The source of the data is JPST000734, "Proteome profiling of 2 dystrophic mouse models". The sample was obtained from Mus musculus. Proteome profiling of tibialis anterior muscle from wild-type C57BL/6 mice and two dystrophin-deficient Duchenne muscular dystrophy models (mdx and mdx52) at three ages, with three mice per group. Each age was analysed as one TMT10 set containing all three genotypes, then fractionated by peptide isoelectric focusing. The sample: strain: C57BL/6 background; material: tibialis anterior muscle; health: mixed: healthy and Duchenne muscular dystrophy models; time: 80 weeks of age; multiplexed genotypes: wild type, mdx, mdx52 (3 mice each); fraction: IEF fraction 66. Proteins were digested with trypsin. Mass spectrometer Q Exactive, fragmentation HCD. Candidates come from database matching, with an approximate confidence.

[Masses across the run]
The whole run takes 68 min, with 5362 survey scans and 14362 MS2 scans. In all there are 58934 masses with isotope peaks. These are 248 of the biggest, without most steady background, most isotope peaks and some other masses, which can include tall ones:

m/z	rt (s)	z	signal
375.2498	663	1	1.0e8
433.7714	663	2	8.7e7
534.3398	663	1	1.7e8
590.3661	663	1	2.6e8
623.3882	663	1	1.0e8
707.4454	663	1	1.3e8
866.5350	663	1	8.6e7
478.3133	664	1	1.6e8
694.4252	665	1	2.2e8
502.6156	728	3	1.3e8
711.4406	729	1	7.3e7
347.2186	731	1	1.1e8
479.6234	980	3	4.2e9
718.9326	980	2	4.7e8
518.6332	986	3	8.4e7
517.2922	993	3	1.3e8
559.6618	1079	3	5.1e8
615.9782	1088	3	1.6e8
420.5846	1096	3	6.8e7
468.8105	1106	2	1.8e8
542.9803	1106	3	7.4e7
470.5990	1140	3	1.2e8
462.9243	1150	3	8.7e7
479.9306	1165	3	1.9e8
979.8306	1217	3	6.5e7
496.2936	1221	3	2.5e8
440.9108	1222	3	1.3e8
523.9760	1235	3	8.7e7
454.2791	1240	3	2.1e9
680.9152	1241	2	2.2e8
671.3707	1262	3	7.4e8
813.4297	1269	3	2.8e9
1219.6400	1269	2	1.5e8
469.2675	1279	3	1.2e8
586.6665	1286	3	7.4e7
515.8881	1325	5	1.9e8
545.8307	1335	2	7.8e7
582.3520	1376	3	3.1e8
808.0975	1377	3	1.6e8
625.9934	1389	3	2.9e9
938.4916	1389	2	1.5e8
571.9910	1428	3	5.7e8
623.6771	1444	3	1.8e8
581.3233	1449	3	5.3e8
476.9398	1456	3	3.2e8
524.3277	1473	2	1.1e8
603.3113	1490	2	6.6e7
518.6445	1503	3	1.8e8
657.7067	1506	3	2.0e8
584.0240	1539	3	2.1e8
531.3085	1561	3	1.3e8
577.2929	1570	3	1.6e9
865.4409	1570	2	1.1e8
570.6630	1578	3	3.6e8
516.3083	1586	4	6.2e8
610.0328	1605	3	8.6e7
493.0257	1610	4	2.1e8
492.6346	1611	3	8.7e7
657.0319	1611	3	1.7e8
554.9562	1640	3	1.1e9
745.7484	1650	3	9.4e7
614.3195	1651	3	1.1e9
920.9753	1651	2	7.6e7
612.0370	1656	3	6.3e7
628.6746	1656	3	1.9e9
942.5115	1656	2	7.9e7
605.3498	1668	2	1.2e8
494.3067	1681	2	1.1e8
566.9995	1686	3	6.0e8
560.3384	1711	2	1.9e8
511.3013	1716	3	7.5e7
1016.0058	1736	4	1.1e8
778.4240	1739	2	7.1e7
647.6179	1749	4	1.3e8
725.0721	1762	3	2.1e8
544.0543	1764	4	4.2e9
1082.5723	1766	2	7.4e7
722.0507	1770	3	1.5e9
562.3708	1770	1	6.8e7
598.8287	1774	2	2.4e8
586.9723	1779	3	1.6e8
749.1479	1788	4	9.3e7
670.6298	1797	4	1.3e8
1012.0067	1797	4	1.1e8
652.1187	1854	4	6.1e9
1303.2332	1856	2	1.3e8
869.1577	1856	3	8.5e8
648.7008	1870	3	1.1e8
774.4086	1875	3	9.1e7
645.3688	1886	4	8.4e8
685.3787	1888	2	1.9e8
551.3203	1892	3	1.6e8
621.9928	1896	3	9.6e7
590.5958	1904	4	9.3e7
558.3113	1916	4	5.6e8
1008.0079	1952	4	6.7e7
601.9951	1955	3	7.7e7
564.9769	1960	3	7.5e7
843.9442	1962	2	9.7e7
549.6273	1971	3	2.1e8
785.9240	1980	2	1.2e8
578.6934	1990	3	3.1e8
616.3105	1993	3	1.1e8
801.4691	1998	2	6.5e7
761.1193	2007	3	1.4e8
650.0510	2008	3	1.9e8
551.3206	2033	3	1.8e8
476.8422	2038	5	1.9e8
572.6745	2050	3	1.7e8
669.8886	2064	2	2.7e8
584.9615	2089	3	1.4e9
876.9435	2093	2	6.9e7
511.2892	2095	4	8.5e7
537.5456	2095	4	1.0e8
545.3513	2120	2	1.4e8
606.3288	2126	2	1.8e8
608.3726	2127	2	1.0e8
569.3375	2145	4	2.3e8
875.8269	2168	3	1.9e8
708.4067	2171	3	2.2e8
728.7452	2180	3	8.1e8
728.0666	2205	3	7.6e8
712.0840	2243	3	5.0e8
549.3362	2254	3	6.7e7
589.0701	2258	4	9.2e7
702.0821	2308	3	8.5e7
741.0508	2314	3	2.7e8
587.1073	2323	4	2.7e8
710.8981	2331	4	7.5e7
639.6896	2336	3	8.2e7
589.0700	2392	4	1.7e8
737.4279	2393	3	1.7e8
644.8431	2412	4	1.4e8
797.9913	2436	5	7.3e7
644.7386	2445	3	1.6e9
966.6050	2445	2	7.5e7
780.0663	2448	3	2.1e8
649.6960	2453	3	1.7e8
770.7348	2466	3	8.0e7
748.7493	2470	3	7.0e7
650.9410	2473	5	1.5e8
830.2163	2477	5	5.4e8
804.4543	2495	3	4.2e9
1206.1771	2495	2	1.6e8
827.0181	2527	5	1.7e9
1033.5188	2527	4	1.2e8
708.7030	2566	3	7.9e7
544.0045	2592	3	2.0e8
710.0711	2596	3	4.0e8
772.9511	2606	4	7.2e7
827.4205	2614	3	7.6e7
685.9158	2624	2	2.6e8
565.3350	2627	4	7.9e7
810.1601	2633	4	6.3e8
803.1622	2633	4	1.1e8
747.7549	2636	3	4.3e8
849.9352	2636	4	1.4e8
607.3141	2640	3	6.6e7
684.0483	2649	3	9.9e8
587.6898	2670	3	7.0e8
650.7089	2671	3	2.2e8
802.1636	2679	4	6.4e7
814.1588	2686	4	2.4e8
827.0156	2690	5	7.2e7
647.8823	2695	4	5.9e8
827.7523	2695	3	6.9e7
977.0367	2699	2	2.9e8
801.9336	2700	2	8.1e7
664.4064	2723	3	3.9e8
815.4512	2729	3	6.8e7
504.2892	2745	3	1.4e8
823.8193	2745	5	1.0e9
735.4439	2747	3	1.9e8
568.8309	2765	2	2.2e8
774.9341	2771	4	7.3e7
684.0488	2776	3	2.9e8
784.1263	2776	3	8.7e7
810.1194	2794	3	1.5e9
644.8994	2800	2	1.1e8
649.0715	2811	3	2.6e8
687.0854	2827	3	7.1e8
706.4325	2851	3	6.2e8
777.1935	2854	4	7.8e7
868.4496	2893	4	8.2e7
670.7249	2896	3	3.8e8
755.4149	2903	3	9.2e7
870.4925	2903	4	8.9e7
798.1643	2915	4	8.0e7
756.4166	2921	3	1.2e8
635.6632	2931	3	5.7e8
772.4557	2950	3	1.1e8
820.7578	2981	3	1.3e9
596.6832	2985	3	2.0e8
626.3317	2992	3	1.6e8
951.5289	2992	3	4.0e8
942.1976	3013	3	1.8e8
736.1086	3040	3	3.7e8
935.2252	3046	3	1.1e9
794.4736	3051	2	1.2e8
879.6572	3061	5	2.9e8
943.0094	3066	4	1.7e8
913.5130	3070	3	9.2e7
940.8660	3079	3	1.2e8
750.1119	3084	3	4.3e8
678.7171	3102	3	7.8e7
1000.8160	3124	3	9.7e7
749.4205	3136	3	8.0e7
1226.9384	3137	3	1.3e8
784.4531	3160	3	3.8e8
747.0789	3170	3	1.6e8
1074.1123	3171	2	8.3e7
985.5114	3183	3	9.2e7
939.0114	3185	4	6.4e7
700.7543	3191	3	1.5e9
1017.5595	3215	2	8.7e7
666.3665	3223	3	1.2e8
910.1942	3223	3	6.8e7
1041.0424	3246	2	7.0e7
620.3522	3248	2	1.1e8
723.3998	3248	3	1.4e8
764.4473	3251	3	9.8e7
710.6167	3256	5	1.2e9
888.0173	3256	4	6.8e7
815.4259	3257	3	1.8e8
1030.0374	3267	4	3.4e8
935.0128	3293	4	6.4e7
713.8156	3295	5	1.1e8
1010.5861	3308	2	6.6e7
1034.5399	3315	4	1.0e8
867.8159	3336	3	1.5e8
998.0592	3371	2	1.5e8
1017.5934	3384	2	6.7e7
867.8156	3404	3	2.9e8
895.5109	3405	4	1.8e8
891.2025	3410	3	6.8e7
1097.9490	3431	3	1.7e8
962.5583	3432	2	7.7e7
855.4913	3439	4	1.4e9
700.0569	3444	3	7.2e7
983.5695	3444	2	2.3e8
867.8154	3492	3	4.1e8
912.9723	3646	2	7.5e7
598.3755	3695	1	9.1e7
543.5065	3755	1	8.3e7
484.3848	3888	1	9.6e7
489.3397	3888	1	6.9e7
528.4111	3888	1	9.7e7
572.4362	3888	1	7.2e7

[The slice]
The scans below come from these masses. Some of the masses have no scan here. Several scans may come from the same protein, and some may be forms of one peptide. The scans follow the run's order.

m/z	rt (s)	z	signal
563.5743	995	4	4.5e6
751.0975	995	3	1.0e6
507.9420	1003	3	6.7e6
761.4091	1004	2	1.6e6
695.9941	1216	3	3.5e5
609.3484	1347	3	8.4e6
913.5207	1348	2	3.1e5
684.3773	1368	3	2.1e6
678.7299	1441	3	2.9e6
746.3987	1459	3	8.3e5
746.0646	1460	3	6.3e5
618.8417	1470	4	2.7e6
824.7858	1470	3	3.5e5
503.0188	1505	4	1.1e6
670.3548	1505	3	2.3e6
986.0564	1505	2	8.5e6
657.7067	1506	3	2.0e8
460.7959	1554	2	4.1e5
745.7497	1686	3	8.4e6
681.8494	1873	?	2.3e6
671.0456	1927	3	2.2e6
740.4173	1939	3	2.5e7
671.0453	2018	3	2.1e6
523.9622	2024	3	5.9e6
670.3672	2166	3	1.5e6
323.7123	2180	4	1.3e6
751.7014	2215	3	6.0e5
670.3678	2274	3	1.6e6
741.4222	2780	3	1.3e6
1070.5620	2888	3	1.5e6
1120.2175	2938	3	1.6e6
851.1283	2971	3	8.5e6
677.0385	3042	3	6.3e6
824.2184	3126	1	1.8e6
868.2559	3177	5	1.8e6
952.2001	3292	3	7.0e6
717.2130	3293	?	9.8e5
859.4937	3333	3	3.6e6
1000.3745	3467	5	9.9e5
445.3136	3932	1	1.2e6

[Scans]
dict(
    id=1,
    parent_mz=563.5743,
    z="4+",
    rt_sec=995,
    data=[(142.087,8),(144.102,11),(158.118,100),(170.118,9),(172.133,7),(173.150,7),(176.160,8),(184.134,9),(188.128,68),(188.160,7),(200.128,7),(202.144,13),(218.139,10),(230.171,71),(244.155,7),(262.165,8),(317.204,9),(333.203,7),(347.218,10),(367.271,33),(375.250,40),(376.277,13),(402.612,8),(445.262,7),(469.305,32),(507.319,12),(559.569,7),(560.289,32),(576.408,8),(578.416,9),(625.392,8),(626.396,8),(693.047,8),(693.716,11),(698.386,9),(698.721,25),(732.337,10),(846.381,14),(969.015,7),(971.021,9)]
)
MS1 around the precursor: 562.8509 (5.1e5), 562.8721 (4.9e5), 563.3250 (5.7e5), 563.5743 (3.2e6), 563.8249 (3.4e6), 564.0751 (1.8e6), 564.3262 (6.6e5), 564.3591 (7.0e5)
Candidates:
#1 [TMT6plex]-SQDGN[Deamidated]NAEK[TMT6plex]DK[TMT6plex]K[TMT6plex] (confidence 85%)
#2 [TMT6plex]-SQDGNN[Deamidated]AEK[TMT6plex]DK[TMT6plex]K[TMT6plex] (confidence 10%)
Localization is not certain.
Fragment annotation for the first candidate: whole tag 230.17; b1 317.20; y2^2 367.27; y1 376.28; y4^3 402.61; b2 445.26; y6^3 469.31; y7^3 507.32; b3 560.29; b5 732.34; b6 846.38

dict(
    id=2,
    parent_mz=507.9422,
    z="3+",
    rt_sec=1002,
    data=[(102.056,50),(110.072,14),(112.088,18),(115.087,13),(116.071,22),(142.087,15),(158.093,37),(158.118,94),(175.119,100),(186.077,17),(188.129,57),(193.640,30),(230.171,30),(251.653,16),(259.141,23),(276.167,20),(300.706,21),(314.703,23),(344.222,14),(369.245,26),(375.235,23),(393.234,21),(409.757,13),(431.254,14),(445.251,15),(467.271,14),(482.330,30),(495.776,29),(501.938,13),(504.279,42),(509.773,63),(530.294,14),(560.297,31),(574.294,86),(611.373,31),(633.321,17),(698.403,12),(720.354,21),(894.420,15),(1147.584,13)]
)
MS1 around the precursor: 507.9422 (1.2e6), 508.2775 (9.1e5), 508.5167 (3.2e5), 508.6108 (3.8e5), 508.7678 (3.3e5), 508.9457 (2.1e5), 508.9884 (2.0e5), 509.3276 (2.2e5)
Candidates:
#1 [TMT6plex]-RLESSSEEVTR (confidence 99%)
Fragment annotation: immonium E 102.06; immonium R-NH3 112.09; y1-NH3 158.09; y1 175.12; b1^2 193.64; whole tag 230.17; y2-NH3 259.14; y2 276.17; b3^2 314.70; y3 375.24; b6^2 445.25; b2-NH3 482.33; p-H2O^3 501.94; y4 504.28; b7^2 509.77; b8^2 574.29; b3-NH3 611.37; y5 633.32; b4-NH3 698.40; y6 720.35; y8 894.42; b8 1147.58

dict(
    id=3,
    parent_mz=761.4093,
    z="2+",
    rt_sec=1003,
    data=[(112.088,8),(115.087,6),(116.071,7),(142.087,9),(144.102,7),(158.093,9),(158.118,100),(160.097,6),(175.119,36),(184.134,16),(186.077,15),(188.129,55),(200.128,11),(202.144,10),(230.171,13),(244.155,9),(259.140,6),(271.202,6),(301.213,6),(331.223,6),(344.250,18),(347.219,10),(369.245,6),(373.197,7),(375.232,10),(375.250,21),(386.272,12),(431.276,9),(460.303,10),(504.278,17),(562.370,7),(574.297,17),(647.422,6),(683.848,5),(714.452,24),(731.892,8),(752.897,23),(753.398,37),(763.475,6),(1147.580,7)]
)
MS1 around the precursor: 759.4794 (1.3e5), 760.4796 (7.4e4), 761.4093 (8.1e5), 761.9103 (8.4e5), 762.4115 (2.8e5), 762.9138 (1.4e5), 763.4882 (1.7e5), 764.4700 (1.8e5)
The same neutral mass as scan 2, at another charge and at about the same time. Recurring here: that scan's b8, b8^2, y1, y3 and y4.
Candidates:
#1 [TMT6plex]-RLESSSEEVTR (confidence 90%)
Fragment annotation: immonium R-NH3 112.09; y1-NH3 158.09; y1 175.12; whole tag 230.17; y2-NH3 259.14; y3 375.23; b1 386.27; y4 504.28; b8^2 574.30; p-NH3^2 752.90; p-NH3^2 13C 753.40; b8 1147.58

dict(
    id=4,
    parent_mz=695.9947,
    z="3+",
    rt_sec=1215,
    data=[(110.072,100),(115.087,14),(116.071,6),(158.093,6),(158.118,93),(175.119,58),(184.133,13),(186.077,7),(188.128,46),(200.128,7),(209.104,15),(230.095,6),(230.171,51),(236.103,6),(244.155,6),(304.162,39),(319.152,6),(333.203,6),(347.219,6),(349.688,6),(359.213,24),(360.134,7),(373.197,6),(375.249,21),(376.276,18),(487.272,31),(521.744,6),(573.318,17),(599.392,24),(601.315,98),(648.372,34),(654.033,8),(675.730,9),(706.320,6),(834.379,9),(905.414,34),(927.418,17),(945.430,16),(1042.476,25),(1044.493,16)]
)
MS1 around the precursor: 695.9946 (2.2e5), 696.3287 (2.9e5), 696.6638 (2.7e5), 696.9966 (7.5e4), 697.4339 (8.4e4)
Candidates:
#1 [TMT6plex]-EQNPC[Carbamidomethyl]SVHAQC[Carbamidomethyl]IEER (confidence 99%)
Fragment annotation: immonium H 110.07; y1-NH3 158.09; y1 175.12; int(HA) 209.10; whole tag 230.17; y2 304.16; b1 359.21; int(AQC[Carbamidomethyl]) 360.13; b2 487.27; y8^2 521.74; a3 573.32; b3 601.32; y5 706.32; y6 834.38; y7 905.41; b6-H2O 927.42; b6 945.43; y8 1042.48; b7 1044.49

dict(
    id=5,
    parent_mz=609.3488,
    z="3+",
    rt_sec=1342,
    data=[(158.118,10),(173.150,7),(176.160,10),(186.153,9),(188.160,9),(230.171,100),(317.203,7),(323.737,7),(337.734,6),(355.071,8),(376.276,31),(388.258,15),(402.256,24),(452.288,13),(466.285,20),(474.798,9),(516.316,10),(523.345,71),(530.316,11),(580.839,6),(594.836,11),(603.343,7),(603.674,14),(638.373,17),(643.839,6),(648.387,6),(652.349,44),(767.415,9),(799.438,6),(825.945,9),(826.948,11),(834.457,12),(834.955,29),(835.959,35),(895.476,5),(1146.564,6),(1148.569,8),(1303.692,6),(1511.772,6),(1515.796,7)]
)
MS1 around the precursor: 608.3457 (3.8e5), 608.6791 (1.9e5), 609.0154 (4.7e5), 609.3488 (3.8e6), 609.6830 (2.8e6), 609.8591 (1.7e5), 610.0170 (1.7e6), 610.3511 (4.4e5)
Candidates:
#1 [TMT6plex]-SK[TMT6plex]EQQEDFK[TMT6plex] (confidence 99%)
Fragment annotation: whole tag 230.17; b1 317.20; b2^2 337.73; y1 376.28; b3^2 402.26; b4^2 466.29; y2 523.35; b5^2 530.32; b6^2 594.84; p-H2O^3 603.34; p-NH3^3 603.67; y3 638.37; b7-NH3^2 643.84; b7^2 652.35; y4 767.42; y5 895.48; b7 1303.69

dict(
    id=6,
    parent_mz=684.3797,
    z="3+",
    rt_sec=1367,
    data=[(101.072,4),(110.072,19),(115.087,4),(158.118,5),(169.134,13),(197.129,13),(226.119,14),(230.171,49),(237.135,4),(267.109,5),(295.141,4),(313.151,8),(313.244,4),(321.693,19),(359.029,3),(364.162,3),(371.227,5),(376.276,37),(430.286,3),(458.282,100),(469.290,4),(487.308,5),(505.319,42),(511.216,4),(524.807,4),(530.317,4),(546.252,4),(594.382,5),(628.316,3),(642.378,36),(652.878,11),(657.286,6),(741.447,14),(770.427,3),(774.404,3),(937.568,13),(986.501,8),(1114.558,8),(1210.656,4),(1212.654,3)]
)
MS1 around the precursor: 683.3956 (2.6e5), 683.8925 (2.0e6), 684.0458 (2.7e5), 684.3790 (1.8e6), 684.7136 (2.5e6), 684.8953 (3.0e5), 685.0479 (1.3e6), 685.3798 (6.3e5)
Candidates:
#1 [TMT6plex]-K[Succinyl]PQSSEQPVVHEK[TMT6plex] (confidence 90%)
Fragment annotation: immonium Q 101.07; immonium H 110.07; int(PV-CO) 169.13; int(PV) 197.13; int(PQ) 226.12; whole tag 230.17; int(VH) 237.14; int(HE) 267.11; int(PQS-H2O) 295.14; int(PQS) 313.15; y3^2 321.69; y4^2 371.23; y1 376.28; a1 430.29; b1 458.28; y6^2 469.29; y2-H2O 487.31; y2 505.32; y7-NH3^2 524.81; y3 642.38; int(PQSSEQ) 657.29; y4 741.45; b4 770.43; y6 937.57; b6 986.50; b7 1114.56

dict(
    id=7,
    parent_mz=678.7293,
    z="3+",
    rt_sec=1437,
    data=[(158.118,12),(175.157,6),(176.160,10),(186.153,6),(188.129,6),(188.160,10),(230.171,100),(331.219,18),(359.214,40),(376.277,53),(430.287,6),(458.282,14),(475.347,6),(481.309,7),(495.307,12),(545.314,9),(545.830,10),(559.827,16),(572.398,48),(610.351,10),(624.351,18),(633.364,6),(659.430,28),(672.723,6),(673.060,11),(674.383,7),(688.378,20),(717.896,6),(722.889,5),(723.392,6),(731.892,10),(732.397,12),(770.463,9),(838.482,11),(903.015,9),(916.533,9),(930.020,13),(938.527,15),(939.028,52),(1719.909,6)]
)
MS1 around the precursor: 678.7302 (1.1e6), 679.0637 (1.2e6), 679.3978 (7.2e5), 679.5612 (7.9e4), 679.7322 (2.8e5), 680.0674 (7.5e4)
Candidates:
#1 [TMT6plex]-EVSSK[TMT6plex]EEQSPVK[TMT6plex] (confidence 99%)
Fragment annotation: whole tag 230.17; a1 331.22; b1 359.21; y1 376.28; a2 430.29; b2 458.28; y2 475.35; b5^2 495.31; b3 545.31; b6^2 559.83; y3 572.40; b7^2 624.35; y4 659.43; p-H2O^3 672.72; p-NH3^3 673.06; b8^2 688.38; b9-H2O^2 722.89; b9-H2O^2 13C 723.39; b9^2 731.89; b9^2 13C 732.40; y5-NH3 770.46; y11^2 838.48; y6 916.53

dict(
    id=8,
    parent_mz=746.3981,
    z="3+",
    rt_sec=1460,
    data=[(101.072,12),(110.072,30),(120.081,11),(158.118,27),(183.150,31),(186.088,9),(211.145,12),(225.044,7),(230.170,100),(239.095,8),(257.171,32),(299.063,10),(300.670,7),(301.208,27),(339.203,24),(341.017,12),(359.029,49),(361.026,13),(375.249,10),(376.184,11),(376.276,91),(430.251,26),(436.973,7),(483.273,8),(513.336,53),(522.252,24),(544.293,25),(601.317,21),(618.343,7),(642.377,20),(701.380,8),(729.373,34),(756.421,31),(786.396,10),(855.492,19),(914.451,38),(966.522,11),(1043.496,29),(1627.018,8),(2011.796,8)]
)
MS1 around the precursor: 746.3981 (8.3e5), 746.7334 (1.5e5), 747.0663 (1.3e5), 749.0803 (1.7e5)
Candidates:
#1 [TMT6plex]-AENGQGQEPLQVNEHK[TMT6plex] via the M+1 peak (confidence 99%)
Fragment annotation: immonium Q 101.07; immonium H 110.07; int(PL-CO) 183.15; int(GQ) 186.09; int(PL) 211.15; whole tag 230.17; y2^2 257.17; b1 301.21; int(PLQ) 339.20; y1 376.28; b2 430.25; y6-H2O^2 483.27; y2 513.34; b3 544.29; b4 601.32; y3 642.38; a5 701.38; b5 729.37; y4 756.42; b6 786.40; y5 855.49; b7 914.45; y6-NH3 966.52; b8 1043.50

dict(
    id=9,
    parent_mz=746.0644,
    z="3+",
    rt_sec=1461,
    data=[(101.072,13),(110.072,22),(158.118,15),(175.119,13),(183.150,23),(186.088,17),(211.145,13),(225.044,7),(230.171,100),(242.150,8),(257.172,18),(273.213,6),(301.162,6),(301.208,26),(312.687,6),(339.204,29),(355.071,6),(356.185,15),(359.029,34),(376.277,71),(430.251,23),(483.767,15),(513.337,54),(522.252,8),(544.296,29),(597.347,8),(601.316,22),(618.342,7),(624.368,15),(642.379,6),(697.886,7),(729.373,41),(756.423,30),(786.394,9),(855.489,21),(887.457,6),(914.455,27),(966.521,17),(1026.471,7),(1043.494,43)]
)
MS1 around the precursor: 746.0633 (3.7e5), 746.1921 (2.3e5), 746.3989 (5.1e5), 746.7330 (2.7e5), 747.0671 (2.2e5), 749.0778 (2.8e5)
Candidates:
#1 [TMT6plex]-AENGQGQEPLQVNEHK[TMT6plex] (confidence 99%)
Fragment annotation: immonium Q 101.07; immonium H 110.07; int(PL-CO) 183.15; int(GQ) 186.09; int(PL) 211.15; whole tag 230.17; int(LQ) 242.15; y2^2 257.17; a1 273.21; b1 301.21; y3-H2O^2 312.69; int(PLQ) 339.20; y1 376.28; b2 430.25; y6-NH3^2 483.77; y2 513.34; b3 544.30; y8^2 597.35; b4 601.32; y3-H2O 624.37; y3 642.38; b5 729.37; y4 756.42; b6 786.39; y5 855.49; b7 914.46; y6-NH3 966.52; b8-NH3 1026.47; b8 1043.49

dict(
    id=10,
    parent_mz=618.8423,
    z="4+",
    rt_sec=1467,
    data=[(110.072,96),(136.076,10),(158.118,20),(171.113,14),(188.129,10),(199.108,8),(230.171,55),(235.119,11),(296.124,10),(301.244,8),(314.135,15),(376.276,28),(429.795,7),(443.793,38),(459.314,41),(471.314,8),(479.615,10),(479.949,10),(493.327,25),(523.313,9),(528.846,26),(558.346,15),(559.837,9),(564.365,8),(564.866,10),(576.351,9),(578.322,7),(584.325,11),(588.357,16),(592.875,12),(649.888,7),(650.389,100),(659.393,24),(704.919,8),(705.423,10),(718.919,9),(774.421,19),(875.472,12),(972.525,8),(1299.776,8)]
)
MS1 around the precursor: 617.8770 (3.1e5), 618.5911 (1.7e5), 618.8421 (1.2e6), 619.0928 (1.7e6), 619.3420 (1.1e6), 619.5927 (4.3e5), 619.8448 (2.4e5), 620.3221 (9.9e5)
Candidates:
#1 [TMT6plex]-VK[TMT6plex]AEVAAGDHPTDAEM[Oxidation]K[TMT6plex] (confidence 99%)
Fragment annotation: immonium H 110.07; int(VA) 171.11; int(PT) 199.11; whole tag 230.17; int(HP) 235.12; int(PTD-H2O) 296.12; a1 301.24; int(PTD) 314.14; y1 376.28; b4^2 443.79; y2-CH4SO 459.31; b10^3 479.62; b10^3 13C 479.95; b5^2 493.33; y2 523.31; b6^2 528.85; int(K[TMT6plex]AE) 558.35; b7^2 564.37; b7^2 13C 564.87; y3-CH4SO 588.36; b8^2 592.88; b9^2 650.39; y4-CH4SO 659.39; b10^2 718.92; y5-CH4SO 774.42; y6-CH4SO 875.47; y7-CH4SO 972.53; b9 1299.78

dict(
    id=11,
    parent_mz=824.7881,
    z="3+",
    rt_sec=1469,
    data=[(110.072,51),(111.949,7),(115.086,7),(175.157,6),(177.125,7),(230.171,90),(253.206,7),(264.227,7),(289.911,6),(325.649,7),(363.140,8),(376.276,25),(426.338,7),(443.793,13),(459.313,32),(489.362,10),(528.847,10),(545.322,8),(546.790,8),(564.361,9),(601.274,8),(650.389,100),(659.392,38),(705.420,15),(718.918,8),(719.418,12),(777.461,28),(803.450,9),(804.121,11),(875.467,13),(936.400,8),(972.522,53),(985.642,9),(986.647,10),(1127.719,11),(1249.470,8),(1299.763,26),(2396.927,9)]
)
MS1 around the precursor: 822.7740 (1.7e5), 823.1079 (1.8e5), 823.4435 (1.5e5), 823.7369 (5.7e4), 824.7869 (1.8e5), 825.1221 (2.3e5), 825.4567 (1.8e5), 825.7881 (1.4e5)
The same neutral mass as scan 10, in a different charge state and at about the same time. The peaks in common include scan 10's b4^2, b6^2, b7^2, b9, b9^2, b10^2 and y1.
Candidates:
#1 [TMT6plex]-VK[TMT6plex]AEVAAGDHPTDAEM[Oxidation]K[TMT6plex] (confidence 99%)
Fragment annotation: immonium H 110.07; whole tag 230.17; y1 376.28; b4^2 443.79; y2-CH4SO 459.31; b6^2 528.85; b7^2 564.36; b9^2 650.39; y4-CH4SO 659.39; b10^2 718.92; b10^2 13C 719.42; p-CH4SO^3 803.45; b13^2 875.47; y7-CH4SO 972.52; b5 985.64; b5 13C 986.65; b7 1127.72; b9 1299.76

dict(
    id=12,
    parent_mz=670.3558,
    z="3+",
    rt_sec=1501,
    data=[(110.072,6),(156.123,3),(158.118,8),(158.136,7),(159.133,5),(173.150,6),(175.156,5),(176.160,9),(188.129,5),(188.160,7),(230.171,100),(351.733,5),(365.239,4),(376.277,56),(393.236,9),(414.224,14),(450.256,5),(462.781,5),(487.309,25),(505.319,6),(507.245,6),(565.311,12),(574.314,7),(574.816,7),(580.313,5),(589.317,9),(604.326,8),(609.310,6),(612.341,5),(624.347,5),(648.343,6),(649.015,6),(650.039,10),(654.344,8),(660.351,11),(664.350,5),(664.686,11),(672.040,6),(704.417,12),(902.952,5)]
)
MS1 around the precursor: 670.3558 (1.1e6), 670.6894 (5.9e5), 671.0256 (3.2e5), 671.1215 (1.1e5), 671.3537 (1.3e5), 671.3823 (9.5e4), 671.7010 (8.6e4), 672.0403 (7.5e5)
Candidates:
#1 [TMT6plex]-YSESVK[TMT6plex]DAQEK[TMT6plex] plus a calcium ion in place of two protons (+37.947 Da), site not determined (confidence 90%)
Fragment annotation: whole tag 230.17; a1 365.24; y1 376.28; b1 393.24; y2-H2O 487.31; y2 505.32; b3 609.31; p-H2O^3 664.35; p-NH3^3 664.69; y4 704.42

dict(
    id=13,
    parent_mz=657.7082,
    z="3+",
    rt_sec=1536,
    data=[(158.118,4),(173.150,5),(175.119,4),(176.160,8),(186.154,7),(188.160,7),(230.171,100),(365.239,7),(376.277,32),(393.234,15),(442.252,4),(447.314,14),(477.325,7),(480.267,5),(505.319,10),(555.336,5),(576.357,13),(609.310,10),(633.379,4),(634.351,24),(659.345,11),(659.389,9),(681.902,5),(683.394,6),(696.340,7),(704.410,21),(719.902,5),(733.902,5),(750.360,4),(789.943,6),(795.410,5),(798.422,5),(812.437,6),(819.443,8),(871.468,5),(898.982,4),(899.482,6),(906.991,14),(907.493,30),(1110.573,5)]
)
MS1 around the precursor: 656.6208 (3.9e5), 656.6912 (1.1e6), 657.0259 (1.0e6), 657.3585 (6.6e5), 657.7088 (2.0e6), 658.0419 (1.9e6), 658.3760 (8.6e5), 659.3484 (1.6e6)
Relative to scan 12, the neutral mass is about 37.94 Da lighter. The peaks in common include that scan's b1, b3, y1, y2 and y4.
Candidates:
#1 [TMT6plex]-YSESVK[TMT6plex]DAQEK[TMT6plex] (confidence 99%)
Fragment annotation: whole tag 230.17; a1 365.24; y1 376.28; b1 393.23; b2 480.27; y2 505.32; b3 609.31; y3 633.38; b7^2 634.35; y8^2 681.90; b4 696.34; y4 704.41; b9^2 733.90; y10^2 789.94; b5 795.41; b10^2 798.42; y5 819.44

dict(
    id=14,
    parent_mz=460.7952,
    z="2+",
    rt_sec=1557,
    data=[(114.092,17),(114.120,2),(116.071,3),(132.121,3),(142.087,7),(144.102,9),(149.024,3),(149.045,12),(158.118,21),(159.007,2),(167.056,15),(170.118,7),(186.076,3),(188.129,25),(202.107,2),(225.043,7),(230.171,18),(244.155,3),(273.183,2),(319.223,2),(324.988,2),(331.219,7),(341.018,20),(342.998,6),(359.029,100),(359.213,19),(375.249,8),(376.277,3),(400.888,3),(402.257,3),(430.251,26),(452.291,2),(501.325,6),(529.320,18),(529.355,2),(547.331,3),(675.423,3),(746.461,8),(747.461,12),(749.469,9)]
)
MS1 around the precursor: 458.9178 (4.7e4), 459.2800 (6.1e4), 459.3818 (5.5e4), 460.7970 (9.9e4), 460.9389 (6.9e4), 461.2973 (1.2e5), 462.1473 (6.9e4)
Candidates: unidentified

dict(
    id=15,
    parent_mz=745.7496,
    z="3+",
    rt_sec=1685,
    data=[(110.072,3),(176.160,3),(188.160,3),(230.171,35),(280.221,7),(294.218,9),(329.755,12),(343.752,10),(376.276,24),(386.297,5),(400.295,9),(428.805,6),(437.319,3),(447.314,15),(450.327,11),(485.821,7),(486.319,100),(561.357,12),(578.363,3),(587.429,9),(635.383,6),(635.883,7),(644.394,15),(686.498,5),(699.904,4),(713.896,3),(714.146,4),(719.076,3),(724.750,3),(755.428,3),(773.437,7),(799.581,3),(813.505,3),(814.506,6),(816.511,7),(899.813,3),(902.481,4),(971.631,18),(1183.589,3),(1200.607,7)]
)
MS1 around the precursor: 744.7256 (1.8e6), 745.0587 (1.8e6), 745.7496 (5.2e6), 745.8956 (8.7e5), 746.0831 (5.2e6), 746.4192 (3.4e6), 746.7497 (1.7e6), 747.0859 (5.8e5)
Candidates:
#1 [TMT6plex]-K[TMT6plex]VLGN[Deamidated]PSNEEM[Oxidation]NAK[TMT6plex] (confidence 99%)
Fragment annotation: whole tag 230.17; b1^2 294.22; b2^2 343.75; y1 376.28; b3^2 400.30; b4^2 428.81; y2 447.31; b5^2 486.32; y3 561.36; b7^2 578.36; b1 587.43; b8^2 635.38; b8^2 13C 635.88; y4-CH4SO 644.39; b2 686.50; b9^2 699.90; b10-H2O^2 755.43; y5-CH4SO 773.44; b3 799.58; y6-CH4SO 902.48; b5 971.63; y9-CH4SO 1200.61

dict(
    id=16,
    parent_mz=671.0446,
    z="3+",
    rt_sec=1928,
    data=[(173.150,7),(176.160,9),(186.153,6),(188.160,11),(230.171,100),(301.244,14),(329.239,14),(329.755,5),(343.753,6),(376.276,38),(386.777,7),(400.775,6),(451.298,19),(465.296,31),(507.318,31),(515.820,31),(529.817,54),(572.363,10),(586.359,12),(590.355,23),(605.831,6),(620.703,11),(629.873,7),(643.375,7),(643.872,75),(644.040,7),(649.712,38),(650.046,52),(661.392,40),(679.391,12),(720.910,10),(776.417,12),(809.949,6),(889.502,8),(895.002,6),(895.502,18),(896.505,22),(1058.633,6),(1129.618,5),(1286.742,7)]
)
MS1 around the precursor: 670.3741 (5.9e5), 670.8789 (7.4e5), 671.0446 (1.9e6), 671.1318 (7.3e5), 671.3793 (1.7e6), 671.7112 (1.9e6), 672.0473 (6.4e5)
Candidates:
#1 [TMT6plex]-VK[TMT6plex]NEELDAM[Oxidation]MK[TMT6plex] (confidence 98%)
Fragment annotation: whole tag 230.17; a1 301.24; b1 329.24; b2^2 343.75; y1 376.28; b3^2 400.78; b4^2 465.30; y2 507.32; b5^2 529.82; b6^2 586.36; y3-CH4SO 590.36; b7^2 643.87; p-CH4SO^3 649.71; p-CH4SO^3 13C 650.05; y4-CH4SO 661.39; b8^2 679.39; y5-CH4SO 776.42; y6-CH4SO 889.50; b5 1058.63; b7 1286.74

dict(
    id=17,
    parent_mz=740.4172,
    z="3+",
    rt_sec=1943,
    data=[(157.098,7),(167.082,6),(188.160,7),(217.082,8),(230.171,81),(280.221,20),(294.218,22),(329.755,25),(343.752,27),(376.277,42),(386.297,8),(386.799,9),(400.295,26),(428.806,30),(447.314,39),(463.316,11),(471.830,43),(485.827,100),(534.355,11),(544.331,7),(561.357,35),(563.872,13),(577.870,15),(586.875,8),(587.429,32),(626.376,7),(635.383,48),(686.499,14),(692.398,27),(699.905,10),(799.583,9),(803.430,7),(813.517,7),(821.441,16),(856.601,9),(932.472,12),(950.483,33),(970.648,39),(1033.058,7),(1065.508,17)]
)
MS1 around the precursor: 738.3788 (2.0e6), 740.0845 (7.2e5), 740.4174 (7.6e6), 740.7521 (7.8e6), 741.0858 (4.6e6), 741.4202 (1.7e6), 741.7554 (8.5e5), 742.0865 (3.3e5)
Against scan 15, this peptide measures about 16.00 Da lighter. Shared peaks include scan 15's b3, b3^2, b4^2, b8^2, b9^2, y1, y2 and y3.
Candidates:
#1 [TMT6plex]-K[TMT6plex]VLGNPSN[Deamidated]EEMNAK[TMT6plex] (confidence 99%)
Fragment annotation: whole tag 230.17; b1^2 294.22; b2^2 343.75; y1 376.28; b3^2 400.30; b4^2 428.81; y2 447.31; b5^2 485.83; b6^2 534.36; y3-NH3 544.33; y3 561.36; b7^2 577.87; b1 587.43; b8-H2O^2 626.38; b8^2 635.38; b2 686.50; y4 692.40; b9^2 699.91; b3 799.58; y5-H2O 803.43; y5 821.44; b4 856.60; y6-H2O 932.47; y6 950.48; b5 970.65; y7 1065.51

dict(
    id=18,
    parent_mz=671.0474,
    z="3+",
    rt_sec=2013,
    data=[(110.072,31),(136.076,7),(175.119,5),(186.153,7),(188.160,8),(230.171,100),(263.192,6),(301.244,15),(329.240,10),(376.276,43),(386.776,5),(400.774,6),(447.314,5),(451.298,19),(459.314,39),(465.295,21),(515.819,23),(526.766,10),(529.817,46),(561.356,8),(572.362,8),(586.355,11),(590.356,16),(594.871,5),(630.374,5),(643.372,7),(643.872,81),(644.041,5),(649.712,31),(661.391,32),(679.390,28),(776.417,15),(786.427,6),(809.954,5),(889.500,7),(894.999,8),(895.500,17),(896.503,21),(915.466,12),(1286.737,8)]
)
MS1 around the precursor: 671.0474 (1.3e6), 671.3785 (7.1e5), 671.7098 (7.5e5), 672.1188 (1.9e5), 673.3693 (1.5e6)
Same precursor as scan 16. Recurring here: scan 16's b3^2, b4^2, b5^2, b6^2, b7, b7^2, b8^2 and y1.
Candidates:
#1 [TMT6plex]-VK[TMT6plex]NEELDAM[Oxidation]MK[TMT6plex] (confidence 60%)
#2 [TMT6plex]-VK[TMT6plex]NEELDAMM[Oxidation]K[TMT6plex] (confidence 40%)
Localization is not certain.
Fragment annotation for the first candidate: whole tag 230.17; a1 301.24; b1 329.24; y1 376.28; b3^2 400.77; b4^2 465.30; b5^2 529.82; b6^2 586.36; y3-CH4SO 590.36; b7^2 643.87; p-CH4SO^3 649.71; y4-CH4SO 661.39; b8^2 679.39; y5-CH4SO 776.42; y6-CH4SO 889.50; b7 1286.74

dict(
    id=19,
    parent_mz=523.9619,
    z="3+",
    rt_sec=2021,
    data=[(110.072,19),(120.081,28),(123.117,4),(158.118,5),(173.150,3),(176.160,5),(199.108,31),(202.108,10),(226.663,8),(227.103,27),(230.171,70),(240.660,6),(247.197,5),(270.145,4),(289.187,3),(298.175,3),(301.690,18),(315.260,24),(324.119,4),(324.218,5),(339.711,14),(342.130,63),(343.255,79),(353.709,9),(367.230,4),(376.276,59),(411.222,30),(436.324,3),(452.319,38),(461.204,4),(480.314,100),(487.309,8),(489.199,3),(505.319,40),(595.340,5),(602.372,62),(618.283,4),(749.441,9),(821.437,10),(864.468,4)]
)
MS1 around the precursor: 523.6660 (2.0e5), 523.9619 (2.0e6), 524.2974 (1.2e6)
Candidates:
#1 [TMT6plex]-LHPEDFPEK[TMT6plex] (confidence 99%)
Fragment annotation: immonium H 110.07; immonium F 120.08; int(PE-CO) 199.11; int(PE) 227.10; whole tag 230.17; b2^2 240.66; b3^2 289.19; y3^2 301.69; a1 315.26; int(PED-H2O) 324.12; int(PED) 342.13; b1 343.26; b4^2 353.71; y1 376.28; b5^2 411.22; a2 452.32; b2 480.31; y2-H2O 487.31; int(PEDF) 489.20; y2 505.32; y3 602.37; y4 749.44; b5 821.44; y5 864.47

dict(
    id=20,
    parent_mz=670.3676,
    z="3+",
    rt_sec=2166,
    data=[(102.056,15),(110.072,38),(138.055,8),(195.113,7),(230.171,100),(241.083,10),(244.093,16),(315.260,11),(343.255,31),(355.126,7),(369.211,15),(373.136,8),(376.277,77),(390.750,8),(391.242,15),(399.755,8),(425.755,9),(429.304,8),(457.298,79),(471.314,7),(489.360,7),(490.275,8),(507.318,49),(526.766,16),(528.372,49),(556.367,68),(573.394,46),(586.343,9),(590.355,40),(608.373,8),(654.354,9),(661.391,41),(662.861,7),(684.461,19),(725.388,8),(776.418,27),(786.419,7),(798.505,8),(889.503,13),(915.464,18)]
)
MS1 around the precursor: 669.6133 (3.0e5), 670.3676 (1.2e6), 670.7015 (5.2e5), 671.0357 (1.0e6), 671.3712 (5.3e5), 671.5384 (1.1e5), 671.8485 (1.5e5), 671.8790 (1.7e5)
Relative to scan 16, this peptide measures about 2.03 Da lighter. Recurring here: scan 16's y1 and y2. Moved by the same mass, divided by the ion's charge: scan 16's b3^2 to 399.76 (b5^2 here).
Candidates:
#1 LNVK[TMT6plex]NEELDAM[Oxidation]MK[TMT6plex] (confidence 98%)
Fragment annotation: immonium E 102.06; whole tag 230.17; int(NEE-H2O) 355.13; int(NEE) 373.14; y1 376.28; b5-H2O^2 390.75; b5-NH3^2 391.24; b5^2 399.76; y2 507.32; y3-CH4SO 590.36; y3 654.35; y4-CH4SO 661.39; b4 684.46; y4 725.39; y5-CH4SO 776.42; b5 798.51; y6-CH4SO 889.50

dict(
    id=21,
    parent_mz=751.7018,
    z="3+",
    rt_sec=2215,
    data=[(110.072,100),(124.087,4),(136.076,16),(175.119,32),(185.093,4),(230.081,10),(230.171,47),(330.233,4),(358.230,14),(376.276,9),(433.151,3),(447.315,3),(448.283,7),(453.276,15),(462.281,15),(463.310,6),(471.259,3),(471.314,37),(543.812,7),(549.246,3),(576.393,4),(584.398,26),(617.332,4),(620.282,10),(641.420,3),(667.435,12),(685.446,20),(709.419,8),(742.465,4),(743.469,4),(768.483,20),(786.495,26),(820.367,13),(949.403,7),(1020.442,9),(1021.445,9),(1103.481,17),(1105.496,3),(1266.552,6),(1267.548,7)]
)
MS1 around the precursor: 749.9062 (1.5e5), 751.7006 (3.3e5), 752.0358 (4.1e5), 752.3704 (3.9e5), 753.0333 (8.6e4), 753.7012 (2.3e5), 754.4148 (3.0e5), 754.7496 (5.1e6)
Candidates:
#1 [TMT6plex]-GALLTTHYM[Oxidation]AEAEAVC[Carbamidomethyl]DR (confidence 99%)
Fragment annotation: immonium H 110.07; immonium Y 136.08; y1 175.12; whole tag 230.17; a2 330.23; b2 358.23; y3-NH3 433.15; b7-H2O^2 453.28; b7^2 462.28; b3 471.31; b8^2 543.81; y4 549.25; b4 584.40; b9^2 617.33; y5 620.28; b5-H2O 667.44; b5 685.45; b6-H2O 768.48; b6 786.50; y7 820.37; y8 949.40; y9 1020.44; y9 13C 1021.45; y10-CH4SO 1103.48; y11-CH4SO 1266.55; y11-CH4SO 13C 1267.55

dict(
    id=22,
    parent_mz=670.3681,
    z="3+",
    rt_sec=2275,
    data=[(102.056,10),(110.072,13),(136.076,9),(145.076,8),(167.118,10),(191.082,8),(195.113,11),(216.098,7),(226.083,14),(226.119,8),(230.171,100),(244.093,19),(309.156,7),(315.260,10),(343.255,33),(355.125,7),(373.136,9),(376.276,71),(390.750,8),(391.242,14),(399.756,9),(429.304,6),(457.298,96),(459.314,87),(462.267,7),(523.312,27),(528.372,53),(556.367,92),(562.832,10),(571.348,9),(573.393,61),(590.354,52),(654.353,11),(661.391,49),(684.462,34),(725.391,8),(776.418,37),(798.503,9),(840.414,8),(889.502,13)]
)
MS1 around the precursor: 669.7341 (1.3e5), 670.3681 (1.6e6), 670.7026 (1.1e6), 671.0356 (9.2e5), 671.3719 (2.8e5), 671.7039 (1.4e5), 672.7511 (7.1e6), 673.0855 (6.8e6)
Same precursor as scan 20, but 2 min later. A modification may sit on another residue here, which would move the fragments between the two sites. Shared peaks include scan 20's b4, b5, b5^2, y1, y3 and y4.
Candidates:
#1 LNVK[TMT6plex]NEELDAMM[Oxidation]K[TMT6plex] (confidence 98%)
Fragment annotation: immonium E 102.06; whole tag 230.17; y1 376.28; b5-H2O^2 390.75; b5-NH3^2 391.24; b5^2 399.76; y2-CH4SO 459.31; y2 523.31; y3-CH4SO 590.35; y3 654.35; y4-CH4SO 661.39; b4 684.46; y4 725.39; y5-CH4SO 776.42; b5 798.50; y5 840.41; y6-CH4SO 889.50

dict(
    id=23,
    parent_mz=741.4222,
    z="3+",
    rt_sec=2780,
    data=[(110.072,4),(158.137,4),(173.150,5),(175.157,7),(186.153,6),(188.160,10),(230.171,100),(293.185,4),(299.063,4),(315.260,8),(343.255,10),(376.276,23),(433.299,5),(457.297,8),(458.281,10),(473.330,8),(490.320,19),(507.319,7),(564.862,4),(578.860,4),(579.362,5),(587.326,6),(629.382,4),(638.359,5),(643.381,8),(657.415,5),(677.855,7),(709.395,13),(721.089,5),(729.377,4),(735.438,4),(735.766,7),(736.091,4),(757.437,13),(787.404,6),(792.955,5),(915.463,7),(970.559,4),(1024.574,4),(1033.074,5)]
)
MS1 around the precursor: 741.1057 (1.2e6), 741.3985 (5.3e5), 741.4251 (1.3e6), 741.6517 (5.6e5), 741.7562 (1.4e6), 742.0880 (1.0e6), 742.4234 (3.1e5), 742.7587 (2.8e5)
Candidates:
#1 [TMT6plex]-LNVK[TMT6plex]NEELDAMMK[TMT6plex] (confidence 99%)
Fragment annotation: whole tag 230.17; a1 315.26; b1 343.26; y1 376.28; b2 457.30; y2 507.32; b6^2 578.86; b6^2 13C 579.36; y3 638.36; b7^2 643.38; y4 709.40; b9^2 757.44; b10^2 792.96

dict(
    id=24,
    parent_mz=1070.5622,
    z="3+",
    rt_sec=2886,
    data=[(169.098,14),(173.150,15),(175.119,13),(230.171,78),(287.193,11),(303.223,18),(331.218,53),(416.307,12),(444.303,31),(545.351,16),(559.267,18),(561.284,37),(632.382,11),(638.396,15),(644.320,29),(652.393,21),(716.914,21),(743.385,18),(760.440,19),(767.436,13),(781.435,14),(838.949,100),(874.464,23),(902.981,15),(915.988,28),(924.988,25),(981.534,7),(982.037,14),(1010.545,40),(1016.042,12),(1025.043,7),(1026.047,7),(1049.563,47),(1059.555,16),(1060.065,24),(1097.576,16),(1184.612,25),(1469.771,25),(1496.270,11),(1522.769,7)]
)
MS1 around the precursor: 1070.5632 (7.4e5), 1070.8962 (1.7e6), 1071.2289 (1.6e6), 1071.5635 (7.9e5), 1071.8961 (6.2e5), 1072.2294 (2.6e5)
Candidates:
#1 [TMT6plex]-TITSQWK[TMT6plex]EEDATLSSPAVVM[Oxidation]PTMGR (confidence 95%)
Fragment annotation: int(PA) 169.10; y1 175.12; whole tag 230.17; a1 303.22; b1 331.22; a2 416.31; b2 444.30; b3 545.35; y5 561.28; b4 632.38; y6-CH4SO 644.32; b7^2 652.39; b8^2 716.91; y7-CH4SO 743.39; b5 760.44; b9^2 781.44; b10^2 838.95; b11^2 874.46; b12-H2O^2 915.99; b12^2 924.99; b13^2 981.53; b13^2 13C 982.04; y10-CH4SO 1010.55; b14-H2O^2 1016.04; b14^2 1025.04; b15-H2O^2 1059.56; b15-H2O^2 13C 1060.07; y11-CH4SO 1097.58; y12-CH4SO 1184.61; y15-CH4SO 1469.77

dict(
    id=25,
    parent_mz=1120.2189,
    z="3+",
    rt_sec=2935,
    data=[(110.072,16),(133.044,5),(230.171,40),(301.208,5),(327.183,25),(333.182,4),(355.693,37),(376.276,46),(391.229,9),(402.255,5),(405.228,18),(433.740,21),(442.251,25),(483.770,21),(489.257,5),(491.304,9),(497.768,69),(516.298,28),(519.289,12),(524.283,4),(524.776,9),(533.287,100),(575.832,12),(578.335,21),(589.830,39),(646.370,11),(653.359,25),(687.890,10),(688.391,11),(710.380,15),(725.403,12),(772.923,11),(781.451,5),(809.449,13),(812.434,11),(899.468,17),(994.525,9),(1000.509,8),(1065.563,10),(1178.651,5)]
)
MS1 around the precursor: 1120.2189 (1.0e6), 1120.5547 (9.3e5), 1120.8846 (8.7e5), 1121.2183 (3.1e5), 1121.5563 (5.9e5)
Candidates:
#1 [TMT6plex]-ATNHGVGQAILTSTESLC[Carbamidomethyl]C[Carbamidomethyl]ETSSFSDK[TMT6plex] (confidence 99%)
Fragment annotation: immonium H 110.07; immonium C(cam) 133.04; whole tag 230.17; b1 301.21; b4^2 327.18; b5^2 355.69; y1 376.28; b2 402.26; b6^2 405.23; b7^2 433.74; b8-NH3^2 489.26; y2 491.30; b8^2 497.77; b3 516.30; b9-H2O^2 524.28; b9-NH3^2 524.78; b9^2 533.29; y3 578.34; b10^2 589.83; b11^2 646.37; b4 653.36; b12-H2O^2 687.89; b12-H2O^2 13C 688.39; b5 710.38; y4 725.40; a6 781.45; b6 809.45; y5 812.43; y6 899.47; b8 994.53; y7 1000.51; b9 1065.56; b10 1178.65

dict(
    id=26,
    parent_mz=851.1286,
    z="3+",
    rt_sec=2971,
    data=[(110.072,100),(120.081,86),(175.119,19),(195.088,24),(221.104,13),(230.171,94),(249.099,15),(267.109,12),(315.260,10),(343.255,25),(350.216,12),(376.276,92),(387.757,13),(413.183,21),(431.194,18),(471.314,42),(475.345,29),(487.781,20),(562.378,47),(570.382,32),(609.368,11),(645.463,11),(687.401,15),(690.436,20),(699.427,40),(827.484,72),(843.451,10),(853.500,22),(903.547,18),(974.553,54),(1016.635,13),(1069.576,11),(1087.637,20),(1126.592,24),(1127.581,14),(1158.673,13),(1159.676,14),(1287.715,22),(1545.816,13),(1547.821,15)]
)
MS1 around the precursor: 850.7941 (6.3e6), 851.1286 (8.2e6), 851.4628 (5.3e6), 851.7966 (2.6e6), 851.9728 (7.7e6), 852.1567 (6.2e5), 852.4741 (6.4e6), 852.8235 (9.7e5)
Candidates:
#1 [TMT6plex]-LQVEQFLAEHGSEYQSVK[TMT6plex] via the M+1 peak (confidence 99%)
Fragment annotation: immonium H 110.07; immonium F 120.08; int(HG) 195.09; whole tag 230.17; int(EH-H2O) 249.10; int(EH) 267.11; a1 315.26; b1 343.26; y1 376.28; b2 471.31; y2 475.35; y3 562.38; b3 570.38; y4 690.44; b4 699.43; b5 827.48; y5 853.50; b6 974.55; y7 1069.58; b7 1087.64; y8 1126.59; b8 1158.67; b8 13C 1159.68; b9 1287.72

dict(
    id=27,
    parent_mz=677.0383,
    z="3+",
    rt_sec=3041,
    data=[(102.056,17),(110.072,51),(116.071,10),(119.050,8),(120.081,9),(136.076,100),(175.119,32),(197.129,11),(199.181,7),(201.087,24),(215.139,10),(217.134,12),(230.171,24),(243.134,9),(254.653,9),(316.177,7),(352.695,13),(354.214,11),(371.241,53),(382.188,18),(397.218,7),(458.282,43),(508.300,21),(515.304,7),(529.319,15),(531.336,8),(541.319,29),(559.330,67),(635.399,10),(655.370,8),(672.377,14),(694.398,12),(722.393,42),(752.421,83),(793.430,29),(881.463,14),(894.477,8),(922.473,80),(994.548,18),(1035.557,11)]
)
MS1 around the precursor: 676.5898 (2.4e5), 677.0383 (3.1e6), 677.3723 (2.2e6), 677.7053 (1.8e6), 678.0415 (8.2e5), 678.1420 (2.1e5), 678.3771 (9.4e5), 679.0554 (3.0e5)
Candidates:
#1 [TMT6plex]-K[Succinyl]TYAEILEPFHPVR (confidence 90%)
Fragment annotation: immonium E 102.06; immonium H 110.07; immonium F 120.08; immonium Y 136.08; y1 175.12; int(PV) 197.13; int(AE) 201.09; int(EI-CO) 215.14; whole tag 230.17; int(EI) 243.13; y4^2 254.65; b3-H2O^2 352.70; y3-NH3 354.21; y3 371.24; int(PFH) 382.19; b4^2 397.22; b1 458.28; y4 508.30; a2 531.34; b2-H2O 541.32; b2 559.33; y5 655.37; a3 694.40; b3 722.39; y6 752.42; b4 793.43; y7 881.46; a5 894.48; b5 922.47; y8 994.55; b6 1035.56

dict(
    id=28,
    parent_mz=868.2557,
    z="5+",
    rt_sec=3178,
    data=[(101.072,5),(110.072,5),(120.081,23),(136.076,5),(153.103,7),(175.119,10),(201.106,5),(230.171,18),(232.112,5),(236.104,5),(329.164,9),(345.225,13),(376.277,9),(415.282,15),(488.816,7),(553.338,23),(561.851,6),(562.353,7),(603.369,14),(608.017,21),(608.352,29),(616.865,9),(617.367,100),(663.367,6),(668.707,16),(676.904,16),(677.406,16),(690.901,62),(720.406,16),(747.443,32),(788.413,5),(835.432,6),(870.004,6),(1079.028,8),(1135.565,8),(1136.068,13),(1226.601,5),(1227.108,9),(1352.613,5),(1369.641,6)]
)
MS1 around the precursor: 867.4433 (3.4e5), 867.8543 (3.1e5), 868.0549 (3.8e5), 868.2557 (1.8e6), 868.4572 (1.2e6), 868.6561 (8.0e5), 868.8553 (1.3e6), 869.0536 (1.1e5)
Candidates:
#1 [TMT6plex]-K[TMT6plex]IEFEQFLPM[Oxidation]MQAISNNK[TMT6plex]DQGGYEDFVEGLR (confidence 45%)
#2 [TMT6plex]-K[TMT6plex]IEFEQFLPMM[Oxidation]QAISNNK[TMT6plex]DQGGYEDFVEGLR (confidence 40%)
Localization is not certain.
Fragment annotation for the first candidate: immonium Q 101.07; immonium F 120.08; immonium Y 136.08; y1 175.12; whole tag 230.17; y3 345.23; b3^2 415.28; b4^2 488.82; b5^2 553.34; b6^2 617.37; b7^2 690.90; y6 720.41; b8^2 747.44; y7 835.43; y17^2 1079.03; y18^2 1135.57; y18^2 13C 1136.07; y20-NH3^2 1226.60; y20-NH3^2 13C 1227.11; y12-NH3 1352.61; y12 1369.64

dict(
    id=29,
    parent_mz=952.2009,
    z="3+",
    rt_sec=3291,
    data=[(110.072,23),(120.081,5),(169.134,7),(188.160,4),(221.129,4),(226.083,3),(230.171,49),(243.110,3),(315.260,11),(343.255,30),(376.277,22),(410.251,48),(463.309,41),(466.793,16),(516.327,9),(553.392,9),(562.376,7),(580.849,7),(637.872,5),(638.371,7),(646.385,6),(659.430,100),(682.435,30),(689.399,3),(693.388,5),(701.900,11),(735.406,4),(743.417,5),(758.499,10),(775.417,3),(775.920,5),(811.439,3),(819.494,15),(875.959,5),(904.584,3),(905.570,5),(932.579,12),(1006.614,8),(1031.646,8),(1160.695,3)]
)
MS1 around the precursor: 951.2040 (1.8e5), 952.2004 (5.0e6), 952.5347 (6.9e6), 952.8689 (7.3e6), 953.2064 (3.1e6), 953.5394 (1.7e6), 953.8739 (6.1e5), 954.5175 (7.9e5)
Candidates:
#1 [TMT6plex]-LPLEHLVENQM[Oxidation]AEVTFVPVSK[TMT6plex] (confidence 99%)
Fragment annotation: immonium H 110.07; immonium F 120.08; whole tag 230.17; int(NQ) 243.11; a1 315.26; b1 343.26; y1 376.28; b5^2 410.25; y2 463.31; b6^2 466.79; b7^2 516.33; b3 553.39; y3 562.38; b8^2 580.85; b9^2 637.87; b9^2 13C 638.37; y4 659.43; b4 682.44; int(PLEHLV) 689.40; b10-NH3^2 693.39; b10^2 701.90; y5 758.50; b11^2 775.42; b11^2 13C 775.92; b5 819.49; a6 904.58; y6 905.57; b6 932.58; y7 1006.61; b7 1031.65; b8 1160.70

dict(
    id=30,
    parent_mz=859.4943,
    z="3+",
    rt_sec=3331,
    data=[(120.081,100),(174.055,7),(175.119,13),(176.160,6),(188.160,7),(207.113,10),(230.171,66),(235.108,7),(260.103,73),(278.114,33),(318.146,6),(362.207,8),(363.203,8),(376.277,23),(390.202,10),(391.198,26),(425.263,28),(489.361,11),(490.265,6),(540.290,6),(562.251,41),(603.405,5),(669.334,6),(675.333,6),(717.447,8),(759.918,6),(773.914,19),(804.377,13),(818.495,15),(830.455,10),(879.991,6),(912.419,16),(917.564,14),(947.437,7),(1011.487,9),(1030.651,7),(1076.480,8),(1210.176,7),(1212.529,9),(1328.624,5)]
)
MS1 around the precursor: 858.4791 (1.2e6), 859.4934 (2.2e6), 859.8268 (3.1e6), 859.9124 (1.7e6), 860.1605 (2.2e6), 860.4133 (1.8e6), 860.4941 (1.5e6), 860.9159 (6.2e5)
Candidates:
#1 [TMT6plex]-C[Carbamidomethyl]GDLEE[Methyl]ELK[TMT6plex]IVTNNLK[TMT6plex] (confidence 85%)
Fragment annotation: whole tag 230.17; a1 362.21; y1 376.28; b1 390.20; y2 489.36; b3 562.25; y3 603.41; b4 675.33; y4 717.45; b9^2 773.91; b5 804.38; y5 818.50; b10^2 830.46; b11^2 879.99; y6 917.56; b6 947.44; y7 1030.65; b7 1076.48

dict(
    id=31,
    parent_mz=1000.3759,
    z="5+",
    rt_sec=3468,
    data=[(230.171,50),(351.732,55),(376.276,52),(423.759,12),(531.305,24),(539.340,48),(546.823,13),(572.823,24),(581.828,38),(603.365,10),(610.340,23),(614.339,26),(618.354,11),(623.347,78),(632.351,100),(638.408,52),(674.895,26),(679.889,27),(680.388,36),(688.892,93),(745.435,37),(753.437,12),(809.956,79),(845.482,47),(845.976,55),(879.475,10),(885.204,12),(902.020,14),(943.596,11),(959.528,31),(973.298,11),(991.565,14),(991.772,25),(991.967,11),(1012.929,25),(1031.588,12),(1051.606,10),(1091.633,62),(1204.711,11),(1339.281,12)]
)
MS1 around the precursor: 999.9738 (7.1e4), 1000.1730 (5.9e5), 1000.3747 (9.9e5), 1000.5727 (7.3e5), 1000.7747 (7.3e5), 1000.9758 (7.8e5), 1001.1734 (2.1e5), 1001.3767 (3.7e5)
Candidates:
#1 [TMT6plex]-K[TMT6plex]DGSASGTTLLEALDC[Carbamidomethyl]ILPPTRPTDK[TMT6plex]PLRLPLQDVYK[TMT6plex] via the M+2 peak (confidence 90%)
Fragment annotation: whole tag 230.17; b2^2 351.73; y1 376.28; b4^2 423.76; b7^2 531.31; y2 539.34; b8-H2O^2 572.82; b8^2 581.83; b9-H2O^2 623.35; b9^2 632.35; y3 638.41; b10-H2O^2 679.89; b10-NH3^2 680.39; b10^2 688.89; b11^2 745.44; y4 753.44; b12^2 809.96; b13^2 845.48; b13^2 13C 845.98; b14^2 902.02; b15^2 959.53; y7 1091.63; y8 1204.71

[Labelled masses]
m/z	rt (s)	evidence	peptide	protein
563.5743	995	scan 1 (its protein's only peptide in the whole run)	[TMT6plex]-SQDGN[Deamidated]NAEK[TMT6plex]DK[TMT6plex]K[TMT6plex] (site uncertain)	Stac3 (rests on one peptide)
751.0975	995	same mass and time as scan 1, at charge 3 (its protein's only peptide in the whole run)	[TMT6plex]-SQDGN[Deamidated]NAEK[TMT6plex]DK[TMT6plex]K[TMT6plex] (site uncertain)	Stac3 (rests on one peptide)
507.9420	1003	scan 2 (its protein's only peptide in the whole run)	[TMT6plex]-RLESSSEEVTR	Myoc (rests on one peptide)
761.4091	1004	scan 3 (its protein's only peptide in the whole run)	[TMT6plex]-RLESSSEEVTR	Myoc (rests on one peptide)
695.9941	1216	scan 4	[TMT6plex]-EQNPC[Carbamidomethyl]SVHAQC[Carbamidomethyl]IEER	Thbs4
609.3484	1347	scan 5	[TMT6plex]-SK[TMT6plex]EQQEDFK[TMT6plex]	Myl1
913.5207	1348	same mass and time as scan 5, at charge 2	[TMT6plex]-SK[TMT6plex]EQQEDFK[TMT6plex]	Myl1
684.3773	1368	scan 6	[TMT6plex]-K[Succinyl]PQSSEQPVVHEK[TMT6plex]	Cast
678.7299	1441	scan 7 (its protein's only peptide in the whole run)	[TMT6plex]-EVSSK[TMT6plex]EEQSPVK[TMT6plex]	Map1b (rests on one peptide)
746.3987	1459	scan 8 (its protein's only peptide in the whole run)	[TMT6plex]-AENGQGQEPLQVNEHK[TMT6plex] via the M+1 peak	Ppp2r3a (rests on one peptide)
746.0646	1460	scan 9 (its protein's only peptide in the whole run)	[TMT6plex]-AENGQGQEPLQVNEHK[TMT6plex]	Ppp2r3a (rests on one peptide)
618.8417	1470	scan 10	[TMT6plex]-VK[TMT6plex]AEVAAGDHPTDAEM[Oxidation]K[TMT6plex]	Fkbp4
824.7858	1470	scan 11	[TMT6plex]-VK[TMT6plex]AEVAAGDHPTDAEM[Oxidation]K[TMT6plex]	Fkbp4
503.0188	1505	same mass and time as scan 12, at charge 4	[TMT6plex]-YSESVK[TMT6plex]DAQEK[TMT6plex] with a calcium ion in place of two protons (+37.947 Da); the site is not settled	Tpm2
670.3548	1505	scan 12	[TMT6plex]-YSESVK[TMT6plex]DAQEK[TMT6plex], carrying a calcium ion in place of two protons (+37.947 Da) at an undetermined site	Tpm2
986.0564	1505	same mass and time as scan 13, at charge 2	[TMT6plex]-YSESVK[TMT6plex]DAQEK[TMT6plex]	Tpm2
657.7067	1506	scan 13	[TMT6plex]-YSESVK[TMT6plex]DAQEK[TMT6plex]	Tpm2
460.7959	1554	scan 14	unlabelled	-
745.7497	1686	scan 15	[TMT6plex]-K[TMT6plex]VLGN[Deamidated]PSNEEM[Oxidation]NAK[TMT6plex]	Myl1
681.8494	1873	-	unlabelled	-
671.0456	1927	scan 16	[TMT6plex]-VK[TMT6plex]NEELDAM[Oxidation]MK[TMT6plex]	Myl11
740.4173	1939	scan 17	[TMT6plex]-K[TMT6plex]VLGNPSN[Deamidated]EEMNAK[TMT6plex]	Myl1
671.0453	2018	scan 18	[TMT6plex]-VK[TMT6plex]NEELDAM[Oxidation]MK[TMT6plex] (site uncertain)	Myl11
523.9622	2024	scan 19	[TMT6plex]-LHPEDFPEK[TMT6plex]	Ndufc2
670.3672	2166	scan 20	LNVK[TMT6plex]NEELDAM[Oxidation]MK[TMT6plex]	Myl11
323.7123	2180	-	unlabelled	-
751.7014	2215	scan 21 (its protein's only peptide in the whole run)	[TMT6plex]-GALLTTHYM[Oxidation]AEAEAVC[Carbamidomethyl]DR	Abca9 (or a close relative) (rests on one peptide)
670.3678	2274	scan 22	LNVK[TMT6plex]NEELDAMM[Oxidation]K[TMT6plex]	Myl11
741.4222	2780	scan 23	[TMT6plex]-LNVK[TMT6plex]NEELDAMMK[TMT6plex]	Myl11
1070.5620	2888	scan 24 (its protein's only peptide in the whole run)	[TMT6plex]-TITSQWK[TMT6plex]EEDATLSSPAVVM[Oxidation]PTMGR	Aldh6a1 (rests on one peptide)
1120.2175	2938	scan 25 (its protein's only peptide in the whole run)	[TMT6plex]-ATNHGVGQAILTSTESLC[Carbamidomethyl]C[Carbamidomethyl]ETSSFSDK[TMT6plex]	Plin4 (rests on one peptide)
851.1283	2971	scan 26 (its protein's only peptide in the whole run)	[TMT6plex]-LQVEQFLAEHGSEYQSVK[TMT6plex] via the M+1 peak	Plod1 (rests on one peptide)
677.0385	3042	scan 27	[TMT6plex]-K[Succinyl]TYAEILEPFHPVR	Ndufc2
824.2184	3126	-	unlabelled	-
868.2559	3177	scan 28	[TMT6plex]-K[TMT6plex]IEFEQFLPM[Oxidation]MQAISNNK[TMT6plex]DQGGYEDFVEGLR (site uncertain)	Myl1
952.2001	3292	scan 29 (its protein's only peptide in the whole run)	[TMT6plex]-LPLEHLVENQM[Oxidation]AEVTFVPVSK[TMT6plex]	Scly (rests on one peptide)
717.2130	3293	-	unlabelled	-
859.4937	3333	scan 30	[TMT6plex]-C[Carbamidomethyl]GDLEE[Methyl]ELK[TMT6plex]IVTNNLK[TMT6plex]	Tpm2
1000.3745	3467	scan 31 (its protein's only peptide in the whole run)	[TMT6plex]-K[TMT6plex]DGSASGTTLLEALDC[Carbamidomethyl]ILPPTRPTDK[TMT6plex]PLRLPLQDVYK[TMT6plex] via the M+2 peak	Eef1a1 (rests on one peptide)
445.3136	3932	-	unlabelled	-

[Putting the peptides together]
- Scans 5, 15, 17 and 28: 3 peptides of Myosin light chain 1/3, skeletal muscle isoform (Myl1, P05977). These scans cover residues 42-50 and 87-131 of its 188 residues.
- Scans 12, 13 and 30: 2 peptides of Tropomyosin beta chain (Tpm2, P58774). These scans cover residues 60-70 and 190-205 of its 284 residues.
- Scans 16, 18, 20, 22 and 23: 2 peptides of Myosin regulatory light chain 11 (Myl11, P97457). These scans cover residues 60-72 of its 169 residues.
- Scans 19 and 27: 2 peptides of NADH dehydrogenase [ubiquinone] 1 subunit C2 (Ndufc2, Q9CQ54). These scans cover residues 96-104 and 107-120 of its 120 residues.